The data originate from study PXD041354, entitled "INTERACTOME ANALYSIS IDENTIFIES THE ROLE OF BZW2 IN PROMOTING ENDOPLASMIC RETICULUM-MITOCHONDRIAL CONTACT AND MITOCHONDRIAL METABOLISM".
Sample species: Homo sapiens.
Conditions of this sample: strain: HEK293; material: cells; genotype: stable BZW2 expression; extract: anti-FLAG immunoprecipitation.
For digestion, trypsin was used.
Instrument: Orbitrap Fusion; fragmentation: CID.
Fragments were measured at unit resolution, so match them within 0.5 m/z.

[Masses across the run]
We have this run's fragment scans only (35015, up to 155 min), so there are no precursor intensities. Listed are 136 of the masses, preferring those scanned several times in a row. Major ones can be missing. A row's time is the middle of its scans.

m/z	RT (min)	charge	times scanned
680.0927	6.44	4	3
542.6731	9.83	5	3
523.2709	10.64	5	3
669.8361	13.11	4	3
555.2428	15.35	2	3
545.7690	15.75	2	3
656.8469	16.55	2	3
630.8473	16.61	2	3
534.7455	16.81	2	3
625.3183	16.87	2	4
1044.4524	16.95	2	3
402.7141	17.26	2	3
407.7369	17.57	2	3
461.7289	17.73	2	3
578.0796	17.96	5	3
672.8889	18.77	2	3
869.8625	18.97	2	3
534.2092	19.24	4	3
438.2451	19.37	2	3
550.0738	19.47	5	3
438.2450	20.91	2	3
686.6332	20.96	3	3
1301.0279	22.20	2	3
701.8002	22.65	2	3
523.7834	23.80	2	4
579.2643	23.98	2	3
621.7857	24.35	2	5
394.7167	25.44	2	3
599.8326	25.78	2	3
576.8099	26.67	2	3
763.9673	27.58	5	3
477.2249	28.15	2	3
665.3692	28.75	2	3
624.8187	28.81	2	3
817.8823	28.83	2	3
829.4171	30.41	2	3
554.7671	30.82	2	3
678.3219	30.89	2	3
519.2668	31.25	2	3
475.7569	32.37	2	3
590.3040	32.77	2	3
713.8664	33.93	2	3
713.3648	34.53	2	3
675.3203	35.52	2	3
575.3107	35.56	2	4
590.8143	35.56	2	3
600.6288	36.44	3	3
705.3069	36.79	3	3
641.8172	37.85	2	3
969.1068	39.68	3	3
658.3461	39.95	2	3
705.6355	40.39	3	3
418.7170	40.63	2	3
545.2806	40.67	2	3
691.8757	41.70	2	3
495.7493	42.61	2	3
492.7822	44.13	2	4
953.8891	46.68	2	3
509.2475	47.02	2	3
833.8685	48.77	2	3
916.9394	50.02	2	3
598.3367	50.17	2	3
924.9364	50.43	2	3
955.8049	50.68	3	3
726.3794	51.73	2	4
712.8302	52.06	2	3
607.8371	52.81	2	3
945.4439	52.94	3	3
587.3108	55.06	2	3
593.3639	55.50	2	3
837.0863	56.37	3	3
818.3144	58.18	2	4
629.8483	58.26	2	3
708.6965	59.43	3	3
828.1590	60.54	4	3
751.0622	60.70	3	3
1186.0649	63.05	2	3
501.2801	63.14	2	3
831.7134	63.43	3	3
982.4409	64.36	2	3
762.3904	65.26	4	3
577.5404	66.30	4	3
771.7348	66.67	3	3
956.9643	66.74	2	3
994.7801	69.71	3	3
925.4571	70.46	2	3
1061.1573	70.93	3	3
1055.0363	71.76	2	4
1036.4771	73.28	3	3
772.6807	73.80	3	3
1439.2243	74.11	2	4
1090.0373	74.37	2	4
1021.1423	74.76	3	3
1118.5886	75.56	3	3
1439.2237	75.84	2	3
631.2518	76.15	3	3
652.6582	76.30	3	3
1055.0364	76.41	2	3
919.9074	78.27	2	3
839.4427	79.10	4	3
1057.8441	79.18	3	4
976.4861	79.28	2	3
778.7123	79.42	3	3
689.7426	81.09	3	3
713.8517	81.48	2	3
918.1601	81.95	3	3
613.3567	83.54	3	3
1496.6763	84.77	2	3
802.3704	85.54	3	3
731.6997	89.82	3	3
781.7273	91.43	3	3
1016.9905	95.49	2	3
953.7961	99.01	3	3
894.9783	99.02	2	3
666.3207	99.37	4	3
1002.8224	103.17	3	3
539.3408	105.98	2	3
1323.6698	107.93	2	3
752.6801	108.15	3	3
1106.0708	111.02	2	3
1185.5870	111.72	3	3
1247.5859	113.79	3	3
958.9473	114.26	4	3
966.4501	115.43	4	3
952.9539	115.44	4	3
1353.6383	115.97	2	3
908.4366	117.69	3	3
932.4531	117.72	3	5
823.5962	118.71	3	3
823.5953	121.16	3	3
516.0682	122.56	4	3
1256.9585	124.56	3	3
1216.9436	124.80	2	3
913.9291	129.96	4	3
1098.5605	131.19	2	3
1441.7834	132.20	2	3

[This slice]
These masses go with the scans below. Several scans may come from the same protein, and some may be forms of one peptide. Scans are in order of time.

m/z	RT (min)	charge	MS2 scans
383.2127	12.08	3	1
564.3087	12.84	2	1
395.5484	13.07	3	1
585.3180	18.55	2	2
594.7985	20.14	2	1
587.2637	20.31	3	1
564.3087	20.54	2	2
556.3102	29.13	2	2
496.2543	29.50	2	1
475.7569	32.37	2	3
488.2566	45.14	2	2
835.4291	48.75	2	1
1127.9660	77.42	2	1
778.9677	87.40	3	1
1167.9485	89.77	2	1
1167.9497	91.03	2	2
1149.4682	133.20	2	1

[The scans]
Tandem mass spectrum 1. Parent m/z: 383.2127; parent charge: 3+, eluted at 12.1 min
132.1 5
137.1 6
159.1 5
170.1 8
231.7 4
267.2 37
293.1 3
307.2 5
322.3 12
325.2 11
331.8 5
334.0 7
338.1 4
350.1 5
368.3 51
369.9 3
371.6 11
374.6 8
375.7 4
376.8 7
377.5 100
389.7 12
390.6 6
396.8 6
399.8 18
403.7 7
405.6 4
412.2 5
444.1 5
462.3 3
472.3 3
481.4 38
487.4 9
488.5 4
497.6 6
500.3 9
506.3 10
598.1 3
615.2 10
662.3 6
Possible sequences: {"WYK[Label:13C(6)15N(2)]EAHVAK[Label:13C(6)15N(2)]": "99%"}
Assignments: parent-H2O^3 at 377.5; y8^2 at 481.4; y5^2 at 267.2; y7^2 at 399.8; y3 at 325.2; b4 at 615.2; y1-H2O at 137.1; y6 at 662.3; b6^2 at 412.2; y3-H2O at 307.2; b2 at 350.1; y4^2 at 231.7; y4 at 462.3

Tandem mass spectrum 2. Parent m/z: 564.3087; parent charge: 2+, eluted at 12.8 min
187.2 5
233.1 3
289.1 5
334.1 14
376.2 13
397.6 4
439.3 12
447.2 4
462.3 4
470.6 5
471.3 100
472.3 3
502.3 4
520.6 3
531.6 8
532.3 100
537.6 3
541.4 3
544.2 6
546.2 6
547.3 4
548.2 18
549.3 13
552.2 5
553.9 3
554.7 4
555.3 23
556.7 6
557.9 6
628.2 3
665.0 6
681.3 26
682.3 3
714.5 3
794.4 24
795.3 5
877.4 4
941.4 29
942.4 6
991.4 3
Possible sequences: {"SVFLDQM[Oxidation]K[Label:13C(6)15N(2)]K[Label:13C(6)15N(2)]": "99%"}
Assignments: y7^2 at 471.3; y7 at 941.4; y5 at 681.3; y6 at 794.4; parent-H2O^2 at 555.3; y4-H2O at 548.2; b3 at 334.1; y7 M+1 at 942.4; b5-H2O at 544.2; b2 at 187.2; y6 M+1 at 795.3; y6^2 at 397.6; b4 at 447.2; y5 M+1 at 682.3

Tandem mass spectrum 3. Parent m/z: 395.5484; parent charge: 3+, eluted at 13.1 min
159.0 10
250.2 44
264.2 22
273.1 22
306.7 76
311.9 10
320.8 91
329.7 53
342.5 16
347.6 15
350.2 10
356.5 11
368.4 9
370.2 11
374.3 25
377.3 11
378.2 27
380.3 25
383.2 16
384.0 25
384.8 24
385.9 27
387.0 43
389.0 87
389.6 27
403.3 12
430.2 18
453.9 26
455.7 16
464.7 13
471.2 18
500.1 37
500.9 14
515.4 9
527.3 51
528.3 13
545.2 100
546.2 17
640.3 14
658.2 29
Possible sequences: {"GK[Label:13C(6)15N(2)]SVFLDQM[Oxidation]K[Label:13C(6)15N(2)]": "99%"}
Assignments: y4 at 545.2; b6^2 at 320.8; y5^2 at 329.7; b5 at 527.3; y5 at 658.2; b7^2 at 378.2; parent-H2O^3 at 389.6; b4 at 380.3; b5^2 at 264.2; y4^2 at 273.1; y3 at 430.2; y4 M+1 at 546.2; b6 or y5-H2O at 640.3; b5 M+1 at 528.3; y6^2 at 403.3

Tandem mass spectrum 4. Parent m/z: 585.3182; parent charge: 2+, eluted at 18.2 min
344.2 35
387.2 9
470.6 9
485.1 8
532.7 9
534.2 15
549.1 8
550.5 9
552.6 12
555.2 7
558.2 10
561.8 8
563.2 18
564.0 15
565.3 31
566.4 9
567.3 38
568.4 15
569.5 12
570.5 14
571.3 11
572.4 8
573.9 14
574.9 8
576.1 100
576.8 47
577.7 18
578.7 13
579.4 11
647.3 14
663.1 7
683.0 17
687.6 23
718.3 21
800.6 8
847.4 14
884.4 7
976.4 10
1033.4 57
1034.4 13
Possible sequences: {"K[Label:13C(6)15N(2)]GEEALFTTR[Label:13C(6)15N(4)]": "99%"}
Assignments: parent-H2O^2 at 576.1; y9 at 1033.4; y6 at 718.3; y4 at 534.2; y7 at 847.4; y5 at 647.3; y9 M+1 at 1034.4; y8 at 976.4; y3 at 387.2; b8 at 884.4

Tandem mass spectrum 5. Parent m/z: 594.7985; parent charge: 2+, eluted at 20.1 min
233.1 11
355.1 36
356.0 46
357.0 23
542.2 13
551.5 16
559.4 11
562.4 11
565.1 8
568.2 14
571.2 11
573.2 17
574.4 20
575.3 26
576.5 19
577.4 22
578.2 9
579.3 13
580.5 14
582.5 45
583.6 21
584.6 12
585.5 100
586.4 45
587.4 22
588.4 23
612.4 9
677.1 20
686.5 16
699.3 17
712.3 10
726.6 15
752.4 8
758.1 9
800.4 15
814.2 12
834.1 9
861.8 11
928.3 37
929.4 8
Possible sequences: {"FLNDSEQVAR[Label:13C(6)15N(4)]": "98%"}
Assignments: parent-H2O^2 at 585.5; y8 at 928.3; y3 at 355.1; y6 at 699.3; y7 at 814.2; a2 at 233.1; y5 at 612.4; b7 at 834.1; y8 M+1 at 929.4

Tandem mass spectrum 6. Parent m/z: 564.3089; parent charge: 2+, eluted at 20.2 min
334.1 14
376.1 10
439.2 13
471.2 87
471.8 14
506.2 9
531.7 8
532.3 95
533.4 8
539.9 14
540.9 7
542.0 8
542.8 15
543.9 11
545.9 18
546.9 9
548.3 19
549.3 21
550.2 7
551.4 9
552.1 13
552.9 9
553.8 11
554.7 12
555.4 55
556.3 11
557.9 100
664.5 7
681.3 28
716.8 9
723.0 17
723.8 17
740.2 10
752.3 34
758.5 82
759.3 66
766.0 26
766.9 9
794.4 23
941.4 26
The same precursor as scan 2, but 7 min later. Recurring here: scan 2's b3, y5, y6, y7 and y7^2.
Possible sequences: {"SVFLDQM[Oxidation]K[Label:13C(6)15N(2)]K[Label:13C(6)15N(2)]": "50%"}
Assignments: y7^2 at 471.2; parent-H2O^2 at 555.4; y5 at 681.3; y7 at 941.4; y6 at 794.4; y4-NH3 at 549.3; b3 at 334.1; y4-NH3 M+1 at 550.2

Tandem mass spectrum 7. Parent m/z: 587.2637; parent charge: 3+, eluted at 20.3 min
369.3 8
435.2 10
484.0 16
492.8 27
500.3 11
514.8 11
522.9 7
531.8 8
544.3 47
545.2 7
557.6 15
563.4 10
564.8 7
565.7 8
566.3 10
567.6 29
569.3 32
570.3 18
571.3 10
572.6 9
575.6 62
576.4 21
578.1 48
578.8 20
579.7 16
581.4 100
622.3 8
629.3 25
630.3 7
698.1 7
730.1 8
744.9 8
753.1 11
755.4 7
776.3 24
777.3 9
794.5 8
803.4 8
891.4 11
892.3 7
Possible sequences: {"SQHSSGNGNDFEMITK[Label:13C(6)15N(2)]": "99%"}
Assignments: parent-H2O^3 at 581.4; b10^2 at 492.8; y5 at 629.3; y6 at 776.3; y7 at 891.4; b14^2 at 753.1; y4 at 500.3; b11^2 or b6-H2O at 566.3; b9^2 at 435.2; y6 M+1 at 777.3; b15^2 at 803.4; y3 at 369.3; b15-H2O^2 at 794.5; y9^2 at 531.8; y9-H2O^2 at 522.9; y5 M+1 at 630.3; y7 M+1 at 892.3; b8 at 755.4; b7 at 698.1

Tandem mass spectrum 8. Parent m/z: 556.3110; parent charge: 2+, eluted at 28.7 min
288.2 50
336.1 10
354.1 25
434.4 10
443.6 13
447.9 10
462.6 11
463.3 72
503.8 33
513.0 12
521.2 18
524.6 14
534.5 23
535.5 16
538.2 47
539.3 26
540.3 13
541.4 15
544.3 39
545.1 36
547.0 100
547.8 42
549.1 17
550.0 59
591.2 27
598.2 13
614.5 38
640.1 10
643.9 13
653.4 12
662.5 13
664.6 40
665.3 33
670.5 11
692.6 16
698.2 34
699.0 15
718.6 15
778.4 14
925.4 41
Against scan 2, the neutral mass is about 16.00 Da lighter. Shifted by that mass, divided by the ion's charge: that scan's y5 to 665.3, y6 to 778.4, y7 to 925.4, y7^2 to 463.3.
Possible sequences: {"SVFLDQMK[Label:13C(6)15N(2)]K[Label:13C(6)15N(2)]": "99%"}
Assignments: parent-H2O^2 at 547.0; y7^2 at 463.3; y4 at 550.0; y7 at 925.4; b5-H2O at 544.3; y5 at 665.3; y6 at 778.4; y8^2 at 513.0

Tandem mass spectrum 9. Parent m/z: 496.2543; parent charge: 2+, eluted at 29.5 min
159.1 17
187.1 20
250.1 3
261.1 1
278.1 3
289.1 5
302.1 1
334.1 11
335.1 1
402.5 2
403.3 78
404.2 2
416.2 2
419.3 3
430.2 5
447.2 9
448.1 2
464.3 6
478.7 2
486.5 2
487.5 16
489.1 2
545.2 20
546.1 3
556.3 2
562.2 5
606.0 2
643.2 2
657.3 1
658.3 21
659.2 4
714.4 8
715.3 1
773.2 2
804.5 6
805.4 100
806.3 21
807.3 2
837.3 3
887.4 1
Compared with scan 2, the neutral mass is about 136.11 Da lighter. The peaks in common include that scan's b2, b3 and b4. Moved by the same mass, divided by the ion's charge: that scan's y5 to 545.2 (y4 here), y6 to 658.3 (y5 here), y7 to 805.4 (y6 here), y7^2 to 403.3 (y6^2 here).
Possible sequences: {"SVFLDQM[Oxidation]K[Label:13C(6)15N(2)]": "99%"}
Assignments: y6 at 805.4; y6^2 at 403.3; y6 M+1 at 806.3; y5 at 658.3; b2 at 187.1; y4 at 545.2; a2 at 159.1; parent-H2O^2 at 487.5; b3 at 334.1; b4 at 447.2; y3 at 430.2; b5 at 562.2; y5 M+1 at 659.2; y4 M+1 at 546.1; a4 at 419.3; b7 at 837.3; b4 M+1 at 448.1; y2 at 302.1

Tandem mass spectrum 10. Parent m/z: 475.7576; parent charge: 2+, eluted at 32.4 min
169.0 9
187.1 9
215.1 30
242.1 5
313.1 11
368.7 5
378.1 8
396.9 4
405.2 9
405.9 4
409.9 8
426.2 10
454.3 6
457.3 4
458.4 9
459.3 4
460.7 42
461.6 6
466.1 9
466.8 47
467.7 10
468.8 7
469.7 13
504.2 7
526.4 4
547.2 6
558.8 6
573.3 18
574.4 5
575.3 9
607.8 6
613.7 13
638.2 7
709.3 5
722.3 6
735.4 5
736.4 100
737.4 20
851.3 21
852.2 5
Possible sequences: {"VDYFIASK[Label:13C(6)15N(2)]": "99%"}
Assignments: y6 at 736.4; parent-H2O^2 at 466.8; b2 at 215.1; y7 at 851.3; y6 M+1 at 737.4; y5 at 573.3; y3 at 313.1; y4 at 426.2; a2 at 187.1; b3 at 378.1; b5 at 638.2; y6^2 at 368.7; y7 M+1 at 852.2; y5 M+1 at 574.4; b6 at 709.3; y2 at 242.1

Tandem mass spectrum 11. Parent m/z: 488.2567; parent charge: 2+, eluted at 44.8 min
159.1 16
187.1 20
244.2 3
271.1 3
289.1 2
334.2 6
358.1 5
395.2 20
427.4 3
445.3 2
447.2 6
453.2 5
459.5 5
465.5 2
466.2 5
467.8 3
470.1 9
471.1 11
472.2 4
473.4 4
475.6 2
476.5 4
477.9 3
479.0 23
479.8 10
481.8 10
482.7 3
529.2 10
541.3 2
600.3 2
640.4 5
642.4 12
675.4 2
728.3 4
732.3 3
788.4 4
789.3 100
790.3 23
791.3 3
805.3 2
Against scan 9, the neutral mass is about 16.00 Da lighter. Recurring here: scan 9's b2, b3 and b4. Moved by the same mass, divided by the ion's charge: that scan's y4 to 529.2, y5 to 642.4, y6 to 789.3, y6^2 to 395.2.
Possible sequences: {"SVFLDQMK[Label:13C(6)15N(2)]": "60%"}
Assignments: y6 at 789.3; parent-H2O^2 at 479.0; y6 M+1 at 790.3; b2 at 187.1; y6^2 at 395.2; a2 at 159.1; y5 at 642.4; y4 at 529.2; b3 at 334.2; b4 at 447.2

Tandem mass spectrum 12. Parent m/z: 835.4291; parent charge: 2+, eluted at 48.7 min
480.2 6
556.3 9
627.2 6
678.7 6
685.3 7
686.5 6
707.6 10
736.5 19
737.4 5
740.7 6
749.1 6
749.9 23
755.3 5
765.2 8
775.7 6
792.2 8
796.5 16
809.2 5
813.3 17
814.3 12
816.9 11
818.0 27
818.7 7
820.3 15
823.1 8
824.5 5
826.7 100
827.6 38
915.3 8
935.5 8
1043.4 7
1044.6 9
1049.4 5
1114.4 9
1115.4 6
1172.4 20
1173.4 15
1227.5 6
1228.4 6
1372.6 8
Possible sequences: {"VVVTVEQTEEELER[Label:13C(6)15N(4)]": "99%"}
Assignments: parent-H2O^2 at 826.7; y9 at 1172.4; y12^2 at 736.5; y9 M+1 at 1173.4; y6 at 814.3; y4 at 556.3; b10 at 1114.4; y11 at 1372.6; y7 at 915.3; y5 at 685.3; y8 at 1043.4; b5-H2O at 480.2; b6 at 627.2; b10 M+1 at 1115.4; b7 at 755.3

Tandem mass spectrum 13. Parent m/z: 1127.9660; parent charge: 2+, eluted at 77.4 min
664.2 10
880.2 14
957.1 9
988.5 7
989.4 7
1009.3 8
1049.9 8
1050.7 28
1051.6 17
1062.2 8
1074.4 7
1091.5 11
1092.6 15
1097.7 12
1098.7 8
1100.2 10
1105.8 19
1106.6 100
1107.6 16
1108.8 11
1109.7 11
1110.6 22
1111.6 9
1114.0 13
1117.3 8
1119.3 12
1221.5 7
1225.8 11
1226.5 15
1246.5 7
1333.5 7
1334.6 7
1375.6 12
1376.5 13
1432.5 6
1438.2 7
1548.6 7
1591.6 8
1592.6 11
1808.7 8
Possible sequences: {"FVEWLQNAEEESESEGEEN": "90%"}
Assignments: y8 at 880.2; b11 M+1 at 1376.5; b11 at 1375.6; parent-H2O^2 at 1119.3; y6 at 664.2; b9 at 1117.3; b13 at 1591.6; y9 at 1009.3; b8 at 988.5; b10 at 1246.5

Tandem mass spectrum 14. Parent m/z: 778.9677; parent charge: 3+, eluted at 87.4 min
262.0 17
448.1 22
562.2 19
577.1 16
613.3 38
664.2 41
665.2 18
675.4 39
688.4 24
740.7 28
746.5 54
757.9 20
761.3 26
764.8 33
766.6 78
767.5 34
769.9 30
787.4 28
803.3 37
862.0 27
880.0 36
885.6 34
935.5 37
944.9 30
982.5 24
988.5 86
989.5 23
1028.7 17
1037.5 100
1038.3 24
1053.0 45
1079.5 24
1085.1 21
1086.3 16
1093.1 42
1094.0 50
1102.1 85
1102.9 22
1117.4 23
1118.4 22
Relative to scan 13, this peptide measures about 79.96 Da heavier. Shared peaks include scan 13's b8, b9 and y6.
Possible sequences: {"FVEWLQNAEEES[Phospho]ESEGEEN": "98%"}
Assignments: b17^2 at 1037.5; b8 at 988.5; b18^2 at 1102.1; parent-H3PO4^3 at 746.5; b18-H3PO4^2 at 1053.0; b18-H2O^2 at 1093.1; y6 at 664.2; b5 at 675.4; b6 at 803.3; b15-H2O^2 at 935.5; b14^2 at 880.0; b13-H3PO4^2 at 787.4; b11^2 at 688.4; b9 at 1117.4; b8 M+1 at 989.5; y4 at 448.1; b4 at 562.2; y6 M+1 at 665.2; b17-H2O^2 at 1028.7; y2 at 262.0; y5 at 577.1

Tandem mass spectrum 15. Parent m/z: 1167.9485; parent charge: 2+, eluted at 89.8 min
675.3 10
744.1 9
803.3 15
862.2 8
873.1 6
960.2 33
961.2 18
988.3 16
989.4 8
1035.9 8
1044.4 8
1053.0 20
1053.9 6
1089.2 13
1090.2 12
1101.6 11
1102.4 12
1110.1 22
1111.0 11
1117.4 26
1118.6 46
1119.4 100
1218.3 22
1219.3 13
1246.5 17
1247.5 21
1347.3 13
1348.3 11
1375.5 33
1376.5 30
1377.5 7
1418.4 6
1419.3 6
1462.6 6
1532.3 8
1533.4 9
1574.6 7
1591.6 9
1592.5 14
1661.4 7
Same neutral mass as scan 14, in a different charge state, but 2 min later. A modification may sit on another residue here, which would move the fragments between the two sites. The peaks in common include that scan's b5, b6, b8 and b9.
Possible sequences: {"FVEWLQNAEEESES[Phospho]EGEEN": "90%"}
Assignments: parent-H3PO4^2 at 1119.4; y8 at 960.2; b11 at 1375.5; b11 M+1 at 1376.5; b9 at 1117.4; y10 at 1218.3; y8 M+1 at 961.2; b10 at 1246.5; b8 at 988.3; b6 at 803.3; y11 at 1347.3; y9 at 1089.2; y10 M+1 at 1219.3; y11 M+1 at 1348.3; b5 at 675.3; y13 M+1 at 1533.4; y6 at 744.1; b13 at 1591.6; b8 M+1 at 989.4; y13 at 1532.3; y8-H3PO4 at 862.2; b13-NH3 at 1574.6; y12 at 1418.4; y7 at 873.1; y12 M+1 at 1419.3; b12 at 1462.6

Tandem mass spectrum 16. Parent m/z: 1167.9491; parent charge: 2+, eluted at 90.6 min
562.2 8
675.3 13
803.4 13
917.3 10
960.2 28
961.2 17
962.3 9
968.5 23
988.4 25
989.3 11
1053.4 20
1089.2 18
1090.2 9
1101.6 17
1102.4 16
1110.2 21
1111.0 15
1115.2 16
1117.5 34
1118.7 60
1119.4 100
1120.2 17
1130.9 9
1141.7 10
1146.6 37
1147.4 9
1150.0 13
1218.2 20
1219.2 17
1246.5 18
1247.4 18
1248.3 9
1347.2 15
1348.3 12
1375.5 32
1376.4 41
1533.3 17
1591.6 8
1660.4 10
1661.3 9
The same precursor as scan 15. Shared peaks include scan 15's b9, b10, b11, b13, y8, y9, y10 and y11.
Possible sequences: {"FVEWLQNAEEESES[Phospho]EGEEN": "75%", "FVEWLQNAEEES[Phospho]ESEGEEN": "10%"}
The peaks do not settle the modification site.
Assignments for the first candidate: parent-H3PO4^2 at 1119.4; b9 at 1117.5; b11 at 1375.5; y8 at 960.2; b8 at 988.4; y10 at 1218.2; b10 at 1246.5; y9 at 1089.2; b10 M+1 at 1247.4; y10 M+1 at 1219.2; y8 M+1 at 961.2; y11 at 1347.2; b5 at 675.3; b6 at 803.4; y11 M+1 at 1348.3; b8 M+1 at 989.3; b7 at 917.3; y14 at 1660.4; y14 M+1 at 1661.3; y9 M+1 at 1090.2; b13 at 1591.6; b4 at 562.2

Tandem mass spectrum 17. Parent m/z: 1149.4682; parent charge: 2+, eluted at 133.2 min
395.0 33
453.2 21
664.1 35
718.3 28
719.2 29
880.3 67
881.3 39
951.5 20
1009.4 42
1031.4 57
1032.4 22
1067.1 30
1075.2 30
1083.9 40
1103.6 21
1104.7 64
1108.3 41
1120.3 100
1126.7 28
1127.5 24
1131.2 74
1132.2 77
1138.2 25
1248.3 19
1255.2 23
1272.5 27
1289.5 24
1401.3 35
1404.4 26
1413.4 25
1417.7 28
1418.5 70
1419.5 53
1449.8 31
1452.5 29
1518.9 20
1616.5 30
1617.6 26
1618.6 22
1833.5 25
Possible sequences: {"[Carbamyl]-FVEWLQNAEEESESEGEEN": "35%"}
Assignments: b11 at 1418.5; y8 at 880.3; b8 at 1031.4; b11 M+1 at 1419.5; y9 at 1009.4; y8 M+1 at 881.3; y6 at 664.1; y13 at 1452.5; b5 at 718.3; b10-NH3 at 1272.5; b15-NH3 at 1833.5; y10 at 1138.2; b10 at 1289.5; b8 M+1 at 1032.4

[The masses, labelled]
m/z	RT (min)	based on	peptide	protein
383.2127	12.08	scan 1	WYK[Label:13C(6)15N(2)]EAHVAK[Label:13C(6)15N(2)]	BZW2
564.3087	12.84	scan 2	SVFLDQM[Oxidation]K[Label:13C(6)15N(2)]K[Label:13C(6)15N(2)]	BZW2
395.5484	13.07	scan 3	GK[Label:13C(6)15N(2)]SVFLDQM[Oxidation]K[Label:13C(6)15N(2)]	BZW2
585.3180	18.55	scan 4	K[Label:13C(6)15N(2)]GEEALFTTR[Label:13C(6)15N(4)]	SEC62
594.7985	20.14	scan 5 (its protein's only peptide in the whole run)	FLNDSEQVAR[Label:13C(6)15N(4)]	TMUB1 (rests on one peptide)
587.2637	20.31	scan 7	SQHSSGNGNDFEMITK[Label:13C(6)15N(2)]	SEC62
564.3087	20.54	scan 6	SVFLDQM[Oxidation]K[Label:13C(6)15N(2)]K[Label:13C(6)15N(2)] (uncertain)	BZW2, if the peptide is right
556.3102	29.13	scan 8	SVFLDQMK[Label:13C(6)15N(2)]K[Label:13C(6)15N(2)]	BZW2
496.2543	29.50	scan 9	SVFLDQM[Oxidation]K[Label:13C(6)15N(2)]	BZW2
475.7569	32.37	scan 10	VDYFIASK[Label:13C(6)15N(2)]	SEC62
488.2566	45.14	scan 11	SVFLDQMK[Label:13C(6)15N(2)] (uncertain)	BZW2, if the peptide is right
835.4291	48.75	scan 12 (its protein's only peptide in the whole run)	VVVTVEQTEEELER[Label:13C(6)15N(4)]	SPTLC1 (rests on one peptide)
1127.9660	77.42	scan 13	FVEWLQNAEEESESEGEEN	BZW2
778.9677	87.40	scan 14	FVEWLQNAEEES[Phospho]ESEGEEN	BZW2
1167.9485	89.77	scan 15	FVEWLQNAEEESES[Phospho]EGEEN	BZW2
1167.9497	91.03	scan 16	FVEWLQNAEEESES[Phospho]EGEEN (site uncertain)	BZW2
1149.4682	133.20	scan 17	[Carbamyl]-FVEWLQNAEEESESEGEEN (only a guess)	BZW2, if the peptide is right

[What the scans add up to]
- Scans 1, 2, 3, 8, 9, 13, 14, 15 and 16: 5 peptides of eIF5-mimic protein 1 (BZW2, Q9Y6E2). These scans cover residues 381-419 of its 419 residues. Scans 6, 11 and 17 may belong here too.
- Scans 4, 7 and 10: 3 peptides of Translocation protein SEC62 (SEC62, Q99442). These scans cover residues 44-51, 66-75 and 353-368 of its 399 residues.